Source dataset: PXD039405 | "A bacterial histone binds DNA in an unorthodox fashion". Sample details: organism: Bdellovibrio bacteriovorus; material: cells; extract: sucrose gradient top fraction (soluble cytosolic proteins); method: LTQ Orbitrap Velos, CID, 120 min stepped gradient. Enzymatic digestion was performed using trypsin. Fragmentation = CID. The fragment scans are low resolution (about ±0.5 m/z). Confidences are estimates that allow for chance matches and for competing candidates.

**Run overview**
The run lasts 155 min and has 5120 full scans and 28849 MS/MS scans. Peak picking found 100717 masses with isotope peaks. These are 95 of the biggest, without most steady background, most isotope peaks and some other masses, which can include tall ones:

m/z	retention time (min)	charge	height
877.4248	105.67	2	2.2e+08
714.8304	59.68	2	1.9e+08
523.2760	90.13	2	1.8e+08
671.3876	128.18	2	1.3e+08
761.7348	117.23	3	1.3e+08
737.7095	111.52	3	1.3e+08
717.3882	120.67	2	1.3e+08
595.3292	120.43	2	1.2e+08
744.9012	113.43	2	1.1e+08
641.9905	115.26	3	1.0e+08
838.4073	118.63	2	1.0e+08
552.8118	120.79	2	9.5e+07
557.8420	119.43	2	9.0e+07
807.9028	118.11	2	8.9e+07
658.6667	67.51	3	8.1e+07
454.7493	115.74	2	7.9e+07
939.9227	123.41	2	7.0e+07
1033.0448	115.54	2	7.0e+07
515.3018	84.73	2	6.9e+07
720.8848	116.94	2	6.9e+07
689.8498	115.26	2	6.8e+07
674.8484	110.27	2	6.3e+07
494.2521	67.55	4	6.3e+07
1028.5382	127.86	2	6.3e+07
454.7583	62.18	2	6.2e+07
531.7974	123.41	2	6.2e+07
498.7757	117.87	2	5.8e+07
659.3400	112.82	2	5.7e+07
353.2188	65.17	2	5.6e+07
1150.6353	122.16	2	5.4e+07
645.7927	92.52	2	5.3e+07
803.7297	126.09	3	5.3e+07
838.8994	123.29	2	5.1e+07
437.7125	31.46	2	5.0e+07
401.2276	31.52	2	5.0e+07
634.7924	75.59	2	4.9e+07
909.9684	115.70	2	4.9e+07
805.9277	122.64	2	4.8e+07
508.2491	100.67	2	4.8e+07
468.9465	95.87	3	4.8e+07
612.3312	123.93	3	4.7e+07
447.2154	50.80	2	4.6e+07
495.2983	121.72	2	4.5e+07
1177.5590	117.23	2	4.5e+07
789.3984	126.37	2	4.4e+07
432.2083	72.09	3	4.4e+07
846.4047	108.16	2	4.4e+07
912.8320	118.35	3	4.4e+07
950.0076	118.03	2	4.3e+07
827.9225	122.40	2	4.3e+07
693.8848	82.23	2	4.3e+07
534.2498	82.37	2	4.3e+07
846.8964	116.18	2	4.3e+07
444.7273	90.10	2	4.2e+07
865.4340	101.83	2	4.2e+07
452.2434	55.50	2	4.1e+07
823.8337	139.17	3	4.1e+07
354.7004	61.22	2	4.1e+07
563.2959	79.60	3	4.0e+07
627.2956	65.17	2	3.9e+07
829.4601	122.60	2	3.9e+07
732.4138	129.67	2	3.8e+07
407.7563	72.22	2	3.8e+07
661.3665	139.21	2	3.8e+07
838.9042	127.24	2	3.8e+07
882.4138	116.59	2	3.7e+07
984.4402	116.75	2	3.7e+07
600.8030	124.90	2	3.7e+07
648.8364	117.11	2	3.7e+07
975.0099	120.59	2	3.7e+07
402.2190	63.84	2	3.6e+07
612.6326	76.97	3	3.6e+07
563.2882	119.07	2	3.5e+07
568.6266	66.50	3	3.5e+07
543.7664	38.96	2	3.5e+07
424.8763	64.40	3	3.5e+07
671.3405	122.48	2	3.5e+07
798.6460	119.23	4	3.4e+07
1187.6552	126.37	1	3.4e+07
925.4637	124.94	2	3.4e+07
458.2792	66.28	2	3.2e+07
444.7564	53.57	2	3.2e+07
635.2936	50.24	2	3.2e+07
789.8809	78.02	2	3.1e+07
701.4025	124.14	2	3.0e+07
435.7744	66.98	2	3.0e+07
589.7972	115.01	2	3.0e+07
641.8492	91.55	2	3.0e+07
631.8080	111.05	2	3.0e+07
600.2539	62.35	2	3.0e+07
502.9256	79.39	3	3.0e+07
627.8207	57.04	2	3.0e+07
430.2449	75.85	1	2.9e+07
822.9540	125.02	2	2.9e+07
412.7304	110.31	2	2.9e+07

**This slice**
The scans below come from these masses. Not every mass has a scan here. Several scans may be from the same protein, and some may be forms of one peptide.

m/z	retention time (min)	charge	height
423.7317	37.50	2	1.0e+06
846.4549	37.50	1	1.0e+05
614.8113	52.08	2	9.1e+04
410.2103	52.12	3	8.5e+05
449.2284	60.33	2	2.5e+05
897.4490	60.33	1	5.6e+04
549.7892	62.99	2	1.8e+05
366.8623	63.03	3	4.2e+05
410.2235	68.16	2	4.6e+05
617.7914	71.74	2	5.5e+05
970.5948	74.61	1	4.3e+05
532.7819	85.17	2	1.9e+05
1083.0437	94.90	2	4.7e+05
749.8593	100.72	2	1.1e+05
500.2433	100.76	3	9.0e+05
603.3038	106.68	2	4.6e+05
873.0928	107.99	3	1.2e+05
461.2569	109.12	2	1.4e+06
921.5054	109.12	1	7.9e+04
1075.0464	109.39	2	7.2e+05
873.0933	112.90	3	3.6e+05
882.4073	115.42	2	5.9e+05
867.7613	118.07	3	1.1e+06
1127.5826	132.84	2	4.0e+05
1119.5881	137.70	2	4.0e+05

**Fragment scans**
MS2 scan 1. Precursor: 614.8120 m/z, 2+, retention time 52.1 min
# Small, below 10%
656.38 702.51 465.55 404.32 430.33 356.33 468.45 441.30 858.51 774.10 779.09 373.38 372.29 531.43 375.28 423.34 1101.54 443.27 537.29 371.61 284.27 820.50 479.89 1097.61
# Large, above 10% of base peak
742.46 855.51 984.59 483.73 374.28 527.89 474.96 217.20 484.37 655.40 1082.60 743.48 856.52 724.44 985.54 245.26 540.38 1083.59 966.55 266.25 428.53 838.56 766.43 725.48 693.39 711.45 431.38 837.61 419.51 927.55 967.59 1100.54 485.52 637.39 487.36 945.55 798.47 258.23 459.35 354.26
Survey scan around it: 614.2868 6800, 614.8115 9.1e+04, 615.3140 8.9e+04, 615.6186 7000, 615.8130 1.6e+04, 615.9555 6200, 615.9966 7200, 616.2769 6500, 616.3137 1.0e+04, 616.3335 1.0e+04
Assignment: MLEISHSFHK
Est. probability: 0.99
Other possibilities: none in contention
Explained peaks:
m/z 217.20: a2
m/z 245.26: b2
m/z 266.25: y2-H2O
m/z 284.27: y2
m/z 356.33: b3-H2O or b6++
m/z 374.28: b3
m/z 375.28: b3 isotope
m/z 428.53: y7++
m/z 431.38: y3
m/z 459.35: a4
m/z 487.36: b4
m/z 637.39: y5-H2O
m/z 655.40: y5
m/z 656.38: y5 isotope
m/z 693.39: b6-H2O
m/z 711.45: b6
m/z 724.44: y6-H2O
m/z 725.48: y6-H2O isotope
m/z 742.46: y6
m/z 743.48: y6 isotope
m/z 798.47: b7
m/z 855.51: y7
m/z 856.52: y7 isotope
m/z 927.55: b8-H2O
m/z 945.55: b8
m/z 966.55: y8-H2O
m/z 984.59: y8
m/z 985.54: y8 isotope
m/z 1082.60: b9
m/z 1083.59: b9 isotope
m/z 1097.61: y9

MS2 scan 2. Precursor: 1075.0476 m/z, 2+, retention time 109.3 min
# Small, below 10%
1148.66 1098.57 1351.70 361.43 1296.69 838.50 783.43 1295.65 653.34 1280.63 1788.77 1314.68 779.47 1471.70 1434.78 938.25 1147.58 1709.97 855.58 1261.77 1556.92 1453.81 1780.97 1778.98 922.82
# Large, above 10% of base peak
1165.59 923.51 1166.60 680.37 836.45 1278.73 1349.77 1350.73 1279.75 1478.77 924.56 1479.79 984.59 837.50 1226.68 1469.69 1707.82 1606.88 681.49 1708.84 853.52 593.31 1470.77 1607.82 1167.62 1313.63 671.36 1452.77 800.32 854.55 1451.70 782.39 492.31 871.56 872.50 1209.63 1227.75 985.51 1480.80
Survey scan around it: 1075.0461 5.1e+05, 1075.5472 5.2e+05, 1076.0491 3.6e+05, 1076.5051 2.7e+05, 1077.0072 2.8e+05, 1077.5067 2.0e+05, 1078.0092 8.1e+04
Assignment: AEGLATQEALNQSGVSTMTLK
Est. probability: 0.99
Other possibilities: none in contention
Explained peaks:
m/z 361.43: y3
m/z 492.31: y4
m/z 593.31: y5
m/z 653.34: b7-H2O
m/z 671.36: b7
m/z 680.37: y6
m/z 681.49: y6 isotope
m/z 779.47: y7
m/z 782.39: b8-H2O
m/z 800.32: b8
m/z 836.45: y8
m/z 837.50: y8 isotope
m/z 853.52: b9-H2O
m/z 871.56: b9
m/z 923.51: y9
m/z 924.56: y9 isotope
m/z 984.59: b10
m/z 985.51: b10 isotope
m/z 1098.57: b11
m/z 1147.58: y11-H2O
m/z 1148.66: y11-NH3
m/z 1165.59: y11
m/z 1166.60: y11 isotope
m/z 1209.63: b12-NH3
m/z 1226.68: b12
m/z 1227.75: b12 isotope
m/z 1261.77: y12-NH3
m/z 1278.73: y12
m/z 1279.75: y12 isotope
m/z 1295.65: b13-H2O
m/z 1296.69: b13-NH3
m/z 1313.63: b13
m/z 1314.68: b13 isotope
m/z 1349.77: y13
m/z 1350.73: y13 isotope
m/z 1451.70: b15-H2O
m/z 1452.77: b15-NH3
m/z 1453.81: b15-NH3 isotope
m/z 1469.69: b15
m/z 1470.77: b15 isotope
m/z 1478.77: y14
m/z 1479.79: y14 isotope
m/z 1556.92: b16
m/z 1606.88: y15
m/z 1607.82: y15 isotope
m/z 1707.82: y16
m/z 1708.84: y16 isotope
m/z 1778.98: y17
m/z 1788.77: b18

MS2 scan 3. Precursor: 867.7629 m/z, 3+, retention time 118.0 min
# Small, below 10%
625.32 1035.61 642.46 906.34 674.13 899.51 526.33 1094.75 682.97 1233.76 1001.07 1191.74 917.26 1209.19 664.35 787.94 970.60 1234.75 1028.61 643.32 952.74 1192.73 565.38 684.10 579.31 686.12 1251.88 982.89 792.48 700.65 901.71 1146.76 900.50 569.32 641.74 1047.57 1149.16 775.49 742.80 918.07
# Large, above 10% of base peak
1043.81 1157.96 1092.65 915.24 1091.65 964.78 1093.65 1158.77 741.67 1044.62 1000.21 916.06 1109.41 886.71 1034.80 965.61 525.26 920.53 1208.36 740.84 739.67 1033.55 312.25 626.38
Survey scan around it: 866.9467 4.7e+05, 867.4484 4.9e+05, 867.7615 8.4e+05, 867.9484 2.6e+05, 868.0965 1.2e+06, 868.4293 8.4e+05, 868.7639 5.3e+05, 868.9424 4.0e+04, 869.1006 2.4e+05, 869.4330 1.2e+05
Assignment: VSTPMSAVGASDQHSILQQVMEGTK
Est. probability: 0.99
Other possibilities: none in contention
Explained peaks:
m/z 565.38: y5
m/z 664.35: y6
m/z 674.13: b7
m/z 686.12: y12++
m/z 740.84: y13-H2O++
m/z 792.48: y7
m/z 886.71: y16++
m/z 915.24: y17++
m/z 920.53: y8
m/z 964.78: y18++
m/z 970.60: b11-H2O
m/z 1000.21: y19++
m/z 1033.55: y9
m/z 1043.81: y20++
m/z 1109.41: y21++
m/z 1146.76: y10
m/z 1157.96: y22++
m/z 1208.36: y23++
m/z 1233.76: y11
m/z 1234.75: y11 isotope
m/z 1251.88: y24++

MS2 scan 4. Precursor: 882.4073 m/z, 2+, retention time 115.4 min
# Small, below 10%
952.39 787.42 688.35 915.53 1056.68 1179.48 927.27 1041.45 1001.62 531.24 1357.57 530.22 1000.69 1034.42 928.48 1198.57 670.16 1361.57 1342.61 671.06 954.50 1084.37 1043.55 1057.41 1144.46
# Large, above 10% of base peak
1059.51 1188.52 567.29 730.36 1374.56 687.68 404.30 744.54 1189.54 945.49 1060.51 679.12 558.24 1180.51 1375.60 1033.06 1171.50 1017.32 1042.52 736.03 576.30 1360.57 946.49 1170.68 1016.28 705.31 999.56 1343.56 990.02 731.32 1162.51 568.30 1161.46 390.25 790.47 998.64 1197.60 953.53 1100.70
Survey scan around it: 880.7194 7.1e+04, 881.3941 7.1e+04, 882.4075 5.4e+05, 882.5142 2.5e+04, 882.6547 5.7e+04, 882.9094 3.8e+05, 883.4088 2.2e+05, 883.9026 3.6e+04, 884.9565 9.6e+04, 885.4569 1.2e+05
Assignment: EFLWENNTYYTQR
Est. probability: 0.99
Other possibilities: none in contention
Explained peaks:
m/z 390.25: b3
m/z 404.30: y3
m/z 530.22: y8++
m/z 558.24: b4-H2O
m/z 567.29: y4
m/z 568.30: y4 isotope
m/z 576.30: b4
m/z 687.68: y10++
m/z 705.31: b5
m/z 730.36: y5
m/z 731.32: y5 isotope
m/z 744.54: y11++
m/z 945.49: y7
m/z 946.49: y7 isotope
m/z 1034.42: b8
m/z 1041.45: y8-H2O
m/z 1059.51: y8
m/z 1060.51: y8 isotope
m/z 1171.50: y9-NH3
m/z 1179.48: b9-H2O
m/z 1180.51: b9-NH3
m/z 1188.52: y9
m/z 1189.54: y9 isotope
m/z 1197.60: b9
m/z 1198.57: b9 isotope
m/z 1342.61: b10-H2O
m/z 1343.56: b10-NH3
m/z 1357.57: y10-NH3
m/z 1360.57: b10
m/z 1361.57: b10 isotope
m/z 1374.56: y10
m/z 1375.60: y10 isotope

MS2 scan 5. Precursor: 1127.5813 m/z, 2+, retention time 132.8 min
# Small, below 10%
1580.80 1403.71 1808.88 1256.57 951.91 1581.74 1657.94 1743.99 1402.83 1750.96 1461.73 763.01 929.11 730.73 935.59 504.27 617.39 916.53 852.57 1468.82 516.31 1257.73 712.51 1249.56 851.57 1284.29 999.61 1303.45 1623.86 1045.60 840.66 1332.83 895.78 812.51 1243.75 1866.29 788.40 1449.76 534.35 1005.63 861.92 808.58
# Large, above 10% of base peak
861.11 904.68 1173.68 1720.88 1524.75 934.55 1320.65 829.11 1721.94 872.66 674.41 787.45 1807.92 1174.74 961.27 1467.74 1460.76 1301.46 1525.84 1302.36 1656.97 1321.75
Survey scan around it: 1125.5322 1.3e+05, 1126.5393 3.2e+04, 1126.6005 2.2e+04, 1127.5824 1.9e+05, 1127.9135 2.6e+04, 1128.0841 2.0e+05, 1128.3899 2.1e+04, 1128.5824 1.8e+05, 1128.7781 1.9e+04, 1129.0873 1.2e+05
Assignment: FSVLSPVGM[Oxidation]M[Oxidation]PAAFLGLDLEK
Est. probability: 0.99
Other possibilities: none in contention
Explained peaks:
m/z 504.27: y4
m/z 516.31: b5-H2O
m/z 534.35: b5
m/z 617.39: y5
m/z 674.41: y6
m/z 712.51: b7-H2O
m/z 763.01: y14++
m/z 787.45: y7 or b8
m/z 812.51: y15++
m/z 861.11: y16++
m/z 904.68: y17++
m/z 934.55: y8 or b9
m/z 961.27: y18++
m/z 1005.63: y9
m/z 1173.68: y11
m/z 1174.74: y11 isotope
m/z 1249.56: b12
m/z 1320.65: b13 or y12
m/z 1467.74: y13 or b14
m/z 1524.75: y14
m/z 1525.84: y14 isotope
m/z 1580.80: b15
m/z 1581.74: b15 isotope
m/z 1623.86: y15
m/z 1720.88: y16
m/z 1721.94: y16 isotope
m/z 1750.96: b17
m/z 1807.92: y17
m/z 1808.88: y17 isotope

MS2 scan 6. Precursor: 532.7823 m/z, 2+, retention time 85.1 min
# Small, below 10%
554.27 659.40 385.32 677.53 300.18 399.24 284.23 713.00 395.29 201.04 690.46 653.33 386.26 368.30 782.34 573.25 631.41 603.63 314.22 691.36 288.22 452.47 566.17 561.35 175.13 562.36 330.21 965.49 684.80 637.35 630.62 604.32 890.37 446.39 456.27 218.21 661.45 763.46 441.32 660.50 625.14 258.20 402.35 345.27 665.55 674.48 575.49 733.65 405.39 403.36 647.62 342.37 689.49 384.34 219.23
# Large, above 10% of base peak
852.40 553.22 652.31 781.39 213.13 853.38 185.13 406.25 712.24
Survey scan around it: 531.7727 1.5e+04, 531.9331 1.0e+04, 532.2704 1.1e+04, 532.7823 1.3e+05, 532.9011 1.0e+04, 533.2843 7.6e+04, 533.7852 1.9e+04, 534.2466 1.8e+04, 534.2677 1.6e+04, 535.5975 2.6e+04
Assignment: VIAEVFC[Carbamidomethyl]AR
Est. probability: 0.99
Other possibilities: none in contention
Explained peaks:
m/z 175.13: y1
m/z 185.13: a2
m/z 213.13: b2
m/z 284.23: b3
m/z 385.32: a4
m/z 395.29: b4-H2O
m/z 406.25: y3
m/z 553.22: y4
m/z 554.27: y4 isotope
m/z 631.41: a6
m/z 652.31: y5
m/z 653.33: y5 isotope
m/z 659.40: b6
m/z 660.50: b6 isotope
m/z 781.39: y6
m/z 782.34: y6 isotope
m/z 852.40: y7
m/z 853.38: y7 isotope
m/z 965.49: y8

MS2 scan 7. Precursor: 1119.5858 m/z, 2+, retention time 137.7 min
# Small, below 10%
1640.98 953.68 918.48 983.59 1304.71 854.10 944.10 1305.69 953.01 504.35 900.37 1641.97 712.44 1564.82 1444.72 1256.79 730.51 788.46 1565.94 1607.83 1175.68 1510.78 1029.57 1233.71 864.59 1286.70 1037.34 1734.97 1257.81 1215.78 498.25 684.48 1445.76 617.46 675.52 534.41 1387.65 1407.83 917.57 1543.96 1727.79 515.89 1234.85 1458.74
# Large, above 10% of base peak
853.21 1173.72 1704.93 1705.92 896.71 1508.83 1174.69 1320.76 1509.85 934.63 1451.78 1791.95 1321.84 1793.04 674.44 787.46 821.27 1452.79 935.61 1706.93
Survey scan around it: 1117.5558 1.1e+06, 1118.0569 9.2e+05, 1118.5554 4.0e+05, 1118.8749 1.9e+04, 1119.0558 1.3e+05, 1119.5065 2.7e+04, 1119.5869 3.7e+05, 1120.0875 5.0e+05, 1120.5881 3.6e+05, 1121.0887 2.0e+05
Against scan 5, the neutral mass is about 15.99 Da lighter. Shared peaks include that scan's b5, y4, y5, y6 and y11. Shifted by that mass: that scan's b12 to 1233.71, b15 to 1564.82, b17 to 1734.97, y14 to 1508.83, y15 to 1607.83.
Assignment: FSVLSPVGMM[Oxidation]PAAFLGLDLEK
Est. probability: 0.99
Other possibilities: none in contention
Explained peaks:
m/z 504.35: y4
m/z 534.41: b5
m/z 617.46: y5
m/z 674.44: y6
m/z 675.52: y6 isotope
m/z 712.44: b7-H2O
m/z 730.51: b7
m/z 787.46: b8 or y7
m/z 853.21: y16++
m/z 896.71: y17++
m/z 917.57: y8-NH3
m/z 918.48: b9
m/z 934.63: y8
m/z 935.61: y8 isotope
m/z 944.10: y18-H2O++
m/z 953.01: y18++
m/z 1173.72: y11
m/z 1174.69: y11 isotope
m/z 1215.78: b12-H2O
m/z 1233.71: b12
m/z 1234.85: b12 isotope
m/z 1286.70: b13-H2O
m/z 1304.71: b13
m/z 1305.69: b13 isotope
m/z 1320.76: y12
m/z 1321.84: y12 isotope
m/z 1451.78: y13 or b14
m/z 1508.83: y14
m/z 1509.85: y14 isotope
m/z 1564.82: b15
m/z 1565.94: b15 isotope
m/z 1607.83: y15
m/z 1704.93: y16
m/z 1705.92: y16 isotope
m/z 1734.97: b17
m/z 1791.95: y17
m/z 1793.04: y17 isotope

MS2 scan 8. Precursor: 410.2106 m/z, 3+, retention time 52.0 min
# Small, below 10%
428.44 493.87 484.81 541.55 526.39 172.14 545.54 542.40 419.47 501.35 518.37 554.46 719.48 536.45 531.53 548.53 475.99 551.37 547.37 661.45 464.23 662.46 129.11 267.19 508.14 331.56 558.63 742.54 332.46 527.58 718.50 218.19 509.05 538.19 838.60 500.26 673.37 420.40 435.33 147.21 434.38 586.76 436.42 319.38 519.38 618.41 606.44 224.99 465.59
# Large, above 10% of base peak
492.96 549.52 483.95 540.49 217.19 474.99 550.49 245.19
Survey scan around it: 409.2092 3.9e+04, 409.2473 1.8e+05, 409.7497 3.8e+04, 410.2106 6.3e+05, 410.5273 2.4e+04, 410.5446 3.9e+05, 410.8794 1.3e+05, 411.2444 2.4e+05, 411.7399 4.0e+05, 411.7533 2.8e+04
Assignment: MLEISHSFHK
Est. probability: 0.99
Other possibilities: none in contention
Explained peaks:
m/z 217.19: a2
m/z 245.19: b2
m/z 428.44: y7++
m/z 483.95: y8-H2O++
m/z 492.96: y8++
m/z 501.35: y4-NH3
m/z 518.37: y4
m/z 519.38: y4 isotope
m/z 540.49: y9-H2O++
m/z 549.52: y9++

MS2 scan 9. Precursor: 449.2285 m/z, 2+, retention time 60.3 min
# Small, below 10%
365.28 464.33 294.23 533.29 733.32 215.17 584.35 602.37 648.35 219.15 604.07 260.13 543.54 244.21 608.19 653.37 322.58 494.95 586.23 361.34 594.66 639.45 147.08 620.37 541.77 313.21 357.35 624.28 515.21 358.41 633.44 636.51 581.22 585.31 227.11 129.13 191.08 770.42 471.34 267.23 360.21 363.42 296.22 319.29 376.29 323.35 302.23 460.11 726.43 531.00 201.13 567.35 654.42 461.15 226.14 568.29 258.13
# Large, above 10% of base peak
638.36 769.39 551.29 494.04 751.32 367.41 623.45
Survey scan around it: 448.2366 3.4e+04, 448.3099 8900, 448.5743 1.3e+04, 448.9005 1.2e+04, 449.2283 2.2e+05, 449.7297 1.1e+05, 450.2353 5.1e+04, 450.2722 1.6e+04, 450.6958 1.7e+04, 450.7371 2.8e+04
Assignment: GAMSSVAFK
Est. probability: 0.99
Other possibilities: none in contention
Explained peaks:
m/z 147.08: y1
m/z 260.13: b3
m/z 294.23: y2
m/z 365.28: y3
m/z 464.33: y4
m/z 515.21: b6-H2O
m/z 533.29: b6
m/z 551.29: y5
m/z 586.23: b7-H2O
m/z 620.37: y6-H2O
m/z 638.36: y6
m/z 639.45: y6 isotope
m/z 733.32: b8-H2O
m/z 751.32: b8
m/z 769.39: y7
m/z 770.42: y7 isotope

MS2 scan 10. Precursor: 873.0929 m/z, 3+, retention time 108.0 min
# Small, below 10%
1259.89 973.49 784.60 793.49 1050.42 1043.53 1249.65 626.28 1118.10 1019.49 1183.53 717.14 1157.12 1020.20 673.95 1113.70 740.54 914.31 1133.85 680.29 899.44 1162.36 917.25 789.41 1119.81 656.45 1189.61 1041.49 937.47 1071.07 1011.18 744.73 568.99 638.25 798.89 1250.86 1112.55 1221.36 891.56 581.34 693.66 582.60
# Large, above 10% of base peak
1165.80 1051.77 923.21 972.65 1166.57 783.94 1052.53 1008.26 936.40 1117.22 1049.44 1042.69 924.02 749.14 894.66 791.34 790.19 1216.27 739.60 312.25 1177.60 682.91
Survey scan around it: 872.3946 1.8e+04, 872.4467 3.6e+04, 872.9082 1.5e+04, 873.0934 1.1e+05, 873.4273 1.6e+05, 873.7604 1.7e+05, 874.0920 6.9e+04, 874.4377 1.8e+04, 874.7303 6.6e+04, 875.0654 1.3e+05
Relative to scan 3, this peptide measures about 15.99 Da heavier. Moved by the same mass: that scan's y5 to 581.34, y6 to 680.29, y8 to 936.40, y9 to 1049.44, y11 to 1249.65.
Assignment: VSTPMSAVGASDQHSILQQVM[Oxidation]EGTK
Est. probability: 0.99
Other possibilities: none in contention
Explained peaks:
m/z 581.34: y5
m/z 680.29: y6
m/z 749.14: y13-H2O++
m/z 791.34: y7-NH3
m/z 894.66: y16++
m/z 923.21: y17++
m/z 936.40: y8
m/z 937.47: y8 isotope
m/z 972.65: y18++
m/z 1008.26: y19++
m/z 1042.69: y20-H2O++
m/z 1049.44: y9
m/z 1050.42: y9 isotope
m/z 1051.77: y20++
m/z 1117.22: y21++
m/z 1165.80: y22++
m/z 1216.27: y23++
m/z 1249.65: y11
m/z 1259.89: y24++

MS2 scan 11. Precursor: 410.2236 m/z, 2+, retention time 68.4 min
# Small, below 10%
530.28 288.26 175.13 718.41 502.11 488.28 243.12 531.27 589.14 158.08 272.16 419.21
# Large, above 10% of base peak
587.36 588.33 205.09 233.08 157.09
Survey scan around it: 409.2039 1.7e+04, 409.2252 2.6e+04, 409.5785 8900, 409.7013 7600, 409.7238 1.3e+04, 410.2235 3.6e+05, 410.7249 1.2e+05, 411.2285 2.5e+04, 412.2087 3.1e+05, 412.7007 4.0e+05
Assignment: TMGELLR
Est. probability: 0.99
Other possibilities: none in contention
Explained peaks:
m/z 157.09: y1-H2O
m/z 175.13: y1
m/z 205.09: a2
m/z 233.08: b2
m/z 288.26: y2
m/z 419.21: b4
m/z 530.28: y4
m/z 531.27: y4 isotope
m/z 587.36: y5
m/z 588.33: y5 isotope

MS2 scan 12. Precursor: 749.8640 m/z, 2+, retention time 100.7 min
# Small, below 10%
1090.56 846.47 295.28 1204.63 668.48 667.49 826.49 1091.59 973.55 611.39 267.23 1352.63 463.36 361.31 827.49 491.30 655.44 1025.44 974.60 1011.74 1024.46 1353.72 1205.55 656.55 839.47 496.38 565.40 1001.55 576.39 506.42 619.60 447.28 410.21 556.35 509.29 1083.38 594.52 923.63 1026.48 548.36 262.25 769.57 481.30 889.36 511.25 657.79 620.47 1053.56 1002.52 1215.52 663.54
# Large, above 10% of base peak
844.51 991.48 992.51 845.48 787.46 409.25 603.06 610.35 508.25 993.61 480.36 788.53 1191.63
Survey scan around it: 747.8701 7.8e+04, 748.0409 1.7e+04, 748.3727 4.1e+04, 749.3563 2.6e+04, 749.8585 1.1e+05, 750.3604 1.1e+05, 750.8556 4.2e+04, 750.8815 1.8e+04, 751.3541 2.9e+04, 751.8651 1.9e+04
Assignment: FFNVFGPNEYHK
Est. probability: 0.99
Other possibilities: none in contention
Explained peaks:
m/z 295.28: b2
m/z 409.25: b3
m/z 410.21: b3 isotope
m/z 447.28: y3
m/z 480.36: a4
m/z 491.30: b4-NH3
m/z 496.38: y8++
m/z 508.25: b4
m/z 509.29: b4 isotope
m/z 576.39: y4
m/z 603.06: y10++
m/z 655.44: b5
m/z 787.46: y6
m/z 788.53: y6 isotope
m/z 826.49: y7-H2O
m/z 844.51: y7
m/z 845.48: y7 isotope
m/z 923.63: b8
m/z 973.55: y8-H2O
m/z 991.48: y8
m/z 992.51: y8 isotope
m/z 1090.56: y9
m/z 1091.59: y9 isotope
m/z 1204.63: y10
m/z 1205.55: y10 isotope
m/z 1215.52: b10
m/z 1352.63: b11
m/z 1353.72: b11 isotope

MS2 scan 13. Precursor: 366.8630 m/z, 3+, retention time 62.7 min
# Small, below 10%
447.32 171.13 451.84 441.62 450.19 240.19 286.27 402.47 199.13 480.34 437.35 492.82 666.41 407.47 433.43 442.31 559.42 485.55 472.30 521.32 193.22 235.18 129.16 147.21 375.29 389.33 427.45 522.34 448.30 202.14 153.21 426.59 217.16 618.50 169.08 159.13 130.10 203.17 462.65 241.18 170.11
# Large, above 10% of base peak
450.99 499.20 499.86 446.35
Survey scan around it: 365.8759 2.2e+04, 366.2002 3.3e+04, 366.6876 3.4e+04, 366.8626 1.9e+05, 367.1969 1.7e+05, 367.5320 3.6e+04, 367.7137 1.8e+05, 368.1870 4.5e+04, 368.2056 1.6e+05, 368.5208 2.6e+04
Assignment: TPPHWYGLK
Est. probability: 0.99
Other possibilities: none in contention
Explained peaks:
m/z 171.13: a2
m/z 199.13: b2
m/z 402.47: y6++
m/z 433.43: b4
m/z 450.99: y7++
m/z 480.34: y4
m/z 499.20: y8++
m/z 666.41: y5

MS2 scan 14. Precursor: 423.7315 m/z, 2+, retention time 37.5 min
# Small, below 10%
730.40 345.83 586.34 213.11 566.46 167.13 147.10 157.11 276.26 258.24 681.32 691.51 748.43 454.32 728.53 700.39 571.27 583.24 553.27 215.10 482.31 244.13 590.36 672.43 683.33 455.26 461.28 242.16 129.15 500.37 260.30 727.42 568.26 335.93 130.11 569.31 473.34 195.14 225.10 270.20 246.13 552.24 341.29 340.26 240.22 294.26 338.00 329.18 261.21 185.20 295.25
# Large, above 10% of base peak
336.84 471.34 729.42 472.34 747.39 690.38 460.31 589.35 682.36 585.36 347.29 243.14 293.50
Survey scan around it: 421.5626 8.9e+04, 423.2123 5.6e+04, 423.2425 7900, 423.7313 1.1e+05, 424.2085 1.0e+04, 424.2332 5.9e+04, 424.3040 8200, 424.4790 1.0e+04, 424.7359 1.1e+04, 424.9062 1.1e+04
Assignment: VGTELAEK
Est. probability: 0.99
Other possibilities: none in contention
Explained peaks:
m/z 147.10: y1
m/z 157.11: b2
m/z 240.22: b3-H2O
m/z 276.26: y2
m/z 329.18: y3-H2O
m/z 336.84: y6-H2O++
m/z 345.83: y6++
m/z 347.29: y3
m/z 460.31: y4
m/z 461.28: y4 isotope
m/z 482.31: b5-H2O
m/z 500.37: b5
m/z 553.27: b6-H2O
m/z 589.35: y5
m/z 590.36: y5 isotope
m/z 682.36: b7-H2O
m/z 683.33: b7-H2O isotope
m/z 690.38: y6
m/z 691.51: y6 isotope
m/z 700.39: b7
m/z 747.39: y7
m/z 748.43: y7 isotope

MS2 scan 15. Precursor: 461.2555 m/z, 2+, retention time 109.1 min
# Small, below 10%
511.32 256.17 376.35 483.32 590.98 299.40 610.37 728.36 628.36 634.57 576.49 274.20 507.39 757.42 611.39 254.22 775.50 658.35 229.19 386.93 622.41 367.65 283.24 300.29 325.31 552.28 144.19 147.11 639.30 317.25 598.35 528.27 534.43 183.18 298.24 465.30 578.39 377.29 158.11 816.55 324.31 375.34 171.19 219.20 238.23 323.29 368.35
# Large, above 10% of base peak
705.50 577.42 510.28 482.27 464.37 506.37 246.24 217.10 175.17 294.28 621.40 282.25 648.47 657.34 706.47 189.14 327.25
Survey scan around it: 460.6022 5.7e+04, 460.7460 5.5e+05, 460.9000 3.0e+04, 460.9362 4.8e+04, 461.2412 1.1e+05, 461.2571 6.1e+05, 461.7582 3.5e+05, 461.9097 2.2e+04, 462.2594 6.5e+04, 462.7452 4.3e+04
Assignment: DTGALGLFK
Est. probability: 0.99
Other possibilities: none in contention
Explained peaks:
m/z 147.11: y1
m/z 189.14: a2
m/z 217.10: b2
m/z 246.24: a3
m/z 256.17: b3-H2O
m/z 274.20: b3
m/z 294.28: y2
m/z 317.25: a4
m/z 327.25: b4-H2O
m/z 464.37: y4
m/z 465.30: y4 isotope
m/z 577.42: y5
m/z 578.39: y5 isotope
m/z 610.37: b7-H2O
m/z 628.36: b7
m/z 648.47: y6
m/z 705.50: y7
m/z 706.47: y7 isotope
m/z 757.42: b8-H2O
m/z 775.50: b8

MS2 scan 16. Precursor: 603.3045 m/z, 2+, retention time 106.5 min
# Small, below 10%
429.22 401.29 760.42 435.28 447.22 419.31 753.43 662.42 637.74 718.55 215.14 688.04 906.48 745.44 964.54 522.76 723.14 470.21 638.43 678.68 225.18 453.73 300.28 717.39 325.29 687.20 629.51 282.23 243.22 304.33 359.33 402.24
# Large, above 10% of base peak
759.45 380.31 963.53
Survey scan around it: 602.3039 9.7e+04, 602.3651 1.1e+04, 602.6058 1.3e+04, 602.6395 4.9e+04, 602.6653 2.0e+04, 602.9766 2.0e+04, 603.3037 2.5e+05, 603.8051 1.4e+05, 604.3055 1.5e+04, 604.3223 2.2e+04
Assignment: EIGFPQVMER
Est. probability: 0.99
Other possibilities: none in contention
Explained peaks:
m/z 380.31: y6++
m/z 419.31: a4
m/z 429.22: b4-H2O
m/z 435.28: y3
m/z 447.22: b4
m/z 662.42: y5
m/z 753.43: b7-H2O
m/z 759.45: y6
m/z 760.42: y6 isotope
m/z 963.53: y8
m/z 964.54: y8 isotope

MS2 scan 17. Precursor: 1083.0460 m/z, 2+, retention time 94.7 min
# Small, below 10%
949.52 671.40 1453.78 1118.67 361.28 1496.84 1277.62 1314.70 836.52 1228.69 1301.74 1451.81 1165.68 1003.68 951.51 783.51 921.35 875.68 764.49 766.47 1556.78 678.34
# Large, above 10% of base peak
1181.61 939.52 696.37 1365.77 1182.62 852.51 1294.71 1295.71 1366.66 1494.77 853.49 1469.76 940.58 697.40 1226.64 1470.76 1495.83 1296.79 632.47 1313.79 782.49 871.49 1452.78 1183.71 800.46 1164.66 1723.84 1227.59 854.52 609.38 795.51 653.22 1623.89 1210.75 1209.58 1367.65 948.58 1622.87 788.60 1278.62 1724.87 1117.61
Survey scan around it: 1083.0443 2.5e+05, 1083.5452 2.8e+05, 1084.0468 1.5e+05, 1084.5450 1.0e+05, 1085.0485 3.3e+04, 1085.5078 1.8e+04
Against scan 2, this peptide measures about 16.00 Da heavier. Shared peaks include that scan's b7, b8, b9, b12, b13, b15, b16 and y3. Shifted by that mass: scan 2's y5 to 609.38, y6 to 696.37, y7 to 795.51, y8 to 852.51, y9 to 939.52.
Assignment: AEGLATQEALNQSGVSTM[Oxidation]TLK
Est. probability: 0.99
Other possibilities: none in contention
Explained peaks:
m/z 361.28: y3
m/z 609.38: y5
m/z 653.22: b7-H2O
m/z 671.40: b7
m/z 678.34: y6-H2O
m/z 696.37: y6
m/z 697.40: y6 isotope
m/z 782.49: b8-H2O
m/z 795.51: y7
m/z 800.46: b8
m/z 852.51: y8
m/z 853.49: y8 isotope
m/z 871.49: b9
m/z 939.52: y9
m/z 940.58: y9 isotope
m/z 1164.66: y11-NH3
m/z 1165.68: y11-NH3 isotope
m/z 1181.61: y11
m/z 1182.62: y11 isotope
m/z 1209.58: b12-NH3
m/z 1226.64: b12
m/z 1227.59: b12 isotope
m/z 1277.62: y12-NH3
m/z 1294.71: y12
m/z 1295.71: y12 isotope
m/z 1313.79: b13
m/z 1314.70: b13 isotope
m/z 1365.77: y13
m/z 1366.66: y13 isotope
m/z 1451.81: b15-H2O
m/z 1452.78: b15-NH3
m/z 1453.78: b15-NH3 isotope
m/z 1469.76: b15
m/z 1470.76: b15 isotope
m/z 1494.77: y14
m/z 1495.83: y14 isotope
m/z 1556.78: b16
m/z 1622.87: y15
m/z 1623.89: y15 isotope
m/z 1723.84: y16
m/z 1724.87: y16 isotope

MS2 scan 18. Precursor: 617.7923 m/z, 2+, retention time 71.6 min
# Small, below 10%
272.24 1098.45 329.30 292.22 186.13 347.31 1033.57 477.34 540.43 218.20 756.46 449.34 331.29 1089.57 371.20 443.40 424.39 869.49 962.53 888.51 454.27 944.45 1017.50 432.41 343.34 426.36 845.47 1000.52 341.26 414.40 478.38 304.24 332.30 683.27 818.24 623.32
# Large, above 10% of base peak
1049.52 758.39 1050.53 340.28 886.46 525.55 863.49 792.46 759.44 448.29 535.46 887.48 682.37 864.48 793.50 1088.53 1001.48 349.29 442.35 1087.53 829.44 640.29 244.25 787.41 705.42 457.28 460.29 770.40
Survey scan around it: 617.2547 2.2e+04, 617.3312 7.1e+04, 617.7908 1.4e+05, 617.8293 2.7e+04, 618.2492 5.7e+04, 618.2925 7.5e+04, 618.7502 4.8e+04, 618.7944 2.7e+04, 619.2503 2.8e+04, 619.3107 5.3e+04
Assignment: GQYQYFTEAK
Est. probability: 0.99
Other possibilities: none in contention
Explained peaks:
m/z 186.13: b2
m/z 218.20: y2
m/z 329.30: y3-H2O
m/z 331.29: b3-H2O
m/z 347.31: y3
m/z 349.29: b3
m/z 448.29: y4
m/z 449.34: y4 isotope
m/z 460.29: b4-NH3
m/z 477.34: b4
m/z 525.55: y8++
m/z 623.32: b5-NH3
m/z 640.29: b5
m/z 758.39: y6
m/z 759.44: y6 isotope
m/z 770.40: b6-NH3
m/z 787.41: b6
m/z 869.49: y7-NH3
m/z 886.46: y7
m/z 887.48: y7 isotope
m/z 1000.52: b8-NH3
m/z 1017.50: b8
m/z 1049.52: y8
m/z 1050.53: y8 isotope
m/z 1088.53: b9
m/z 1089.57: b9 isotope

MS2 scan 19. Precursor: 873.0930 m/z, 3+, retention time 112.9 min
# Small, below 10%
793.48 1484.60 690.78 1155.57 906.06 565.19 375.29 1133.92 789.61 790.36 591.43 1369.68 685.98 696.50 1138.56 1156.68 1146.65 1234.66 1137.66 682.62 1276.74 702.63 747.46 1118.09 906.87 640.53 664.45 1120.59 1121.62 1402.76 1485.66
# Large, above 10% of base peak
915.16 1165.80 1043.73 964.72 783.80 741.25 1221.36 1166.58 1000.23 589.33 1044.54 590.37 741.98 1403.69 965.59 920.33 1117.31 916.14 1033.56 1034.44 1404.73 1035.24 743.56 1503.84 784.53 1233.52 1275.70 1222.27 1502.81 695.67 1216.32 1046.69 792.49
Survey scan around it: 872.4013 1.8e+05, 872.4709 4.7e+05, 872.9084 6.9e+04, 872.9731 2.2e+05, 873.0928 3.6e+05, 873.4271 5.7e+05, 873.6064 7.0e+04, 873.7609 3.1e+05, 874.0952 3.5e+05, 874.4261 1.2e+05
The same precursor as scan 10, but 5 min later. A modification may sit on another residue here, which would move the fragments between the two sites. Recurring here: scan 10's y21++, y22++ and y23++.
Assignment: VSTPM[Oxidation]SAVGASDQHSILQQVMEGTK
Est. probability: 0.99
Other possibilities: none in contention
Explained peaks:
m/z 565.19: y5
m/z 664.45: y6
m/z 685.98: y12++
m/z 783.80: b16-H2O++
m/z 792.49: y7
m/z 906.06: y17-H2O++
m/z 915.16: y17++
m/z 920.33: y8
m/z 964.72: y18++
m/z 1000.23: y19++
m/z 1033.56: y9
m/z 1043.73: y20++
m/z 1117.31: y21++
m/z 1146.65: y10
m/z 1165.80: y22++
m/z 1216.32: y23++
m/z 1233.52: y11
m/z 1234.66: y11 isotope

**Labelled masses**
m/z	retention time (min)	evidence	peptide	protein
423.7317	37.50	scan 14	VGTELAEK	pgi
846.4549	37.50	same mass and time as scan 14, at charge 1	VGTELAEK	pgi
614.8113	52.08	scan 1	MLEISHSFHK	pgi
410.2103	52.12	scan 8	MLEISHSFHK	pgi
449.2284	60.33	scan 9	GAMSSVAFK	rfaD
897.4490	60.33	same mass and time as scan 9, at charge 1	GAMSSVAFK	rfaD
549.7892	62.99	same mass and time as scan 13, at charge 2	TPPHWYGLK	rfaD
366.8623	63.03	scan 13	TPPHWYGLK	rfaD
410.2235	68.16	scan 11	TMGELLR	pgi
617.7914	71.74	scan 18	GQYQYFTEAK	rfaD
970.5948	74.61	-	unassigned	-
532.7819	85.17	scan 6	VIAEVFC[Carbamidomethyl]AR	pgi
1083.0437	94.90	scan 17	AEGLATQEALNQSGVSTM[Oxidation]TLK	pgi
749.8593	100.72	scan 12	FFNVFGPNEYHK	rfaD
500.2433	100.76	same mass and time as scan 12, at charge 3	FFNVFGPNEYHK	rfaD
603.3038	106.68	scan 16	EIGFPQVMER	pgi
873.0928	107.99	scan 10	VSTPMSAVGASDQHSILQQVM[Oxidation]EGTK	pgi
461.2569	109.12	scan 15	DTGALGLFK	rfaD
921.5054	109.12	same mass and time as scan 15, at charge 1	DTGALGLFK	rfaD
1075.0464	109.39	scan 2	AEGLATQEALNQSGVSTMTLK	pgi
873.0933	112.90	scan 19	VSTPM[Oxidation]SAVGASDQHSILQQVMEGTK	pgi
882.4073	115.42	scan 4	EFLWENNTYYTQR	rfaD
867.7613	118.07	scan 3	VSTPMSAVGASDQHSILQQVMEGTK	pgi
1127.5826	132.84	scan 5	FSVLSPVGM[Oxidation]M[Oxidation]PAAFLGLDLEK	pgi
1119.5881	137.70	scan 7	FSVLSPVGMM[Oxidation]PAAFLGLDLEK	pgi

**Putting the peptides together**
- Scans 1, 2, 3, 5, 6, 7, 8, 10, 11, 14, 16, 17 and 19: 8 peptides of Glucose-6-phosphate isomerase (pgi, Q6MPU9). These scans cover residues 4-13, 34-43, 53-60, 78-86, 181-201, 272-296 and 330-357 of its 408 residues.
- Scans 4, 9, 12, 13, 15 and 18: 6 peptides of ADP-L-glycero-D-manno-heptose-6-epimerase (rfaD, Q6MHK5). These scans cover residues 86-98, 158-187, 194-202 and 278-287 of its 322 residues.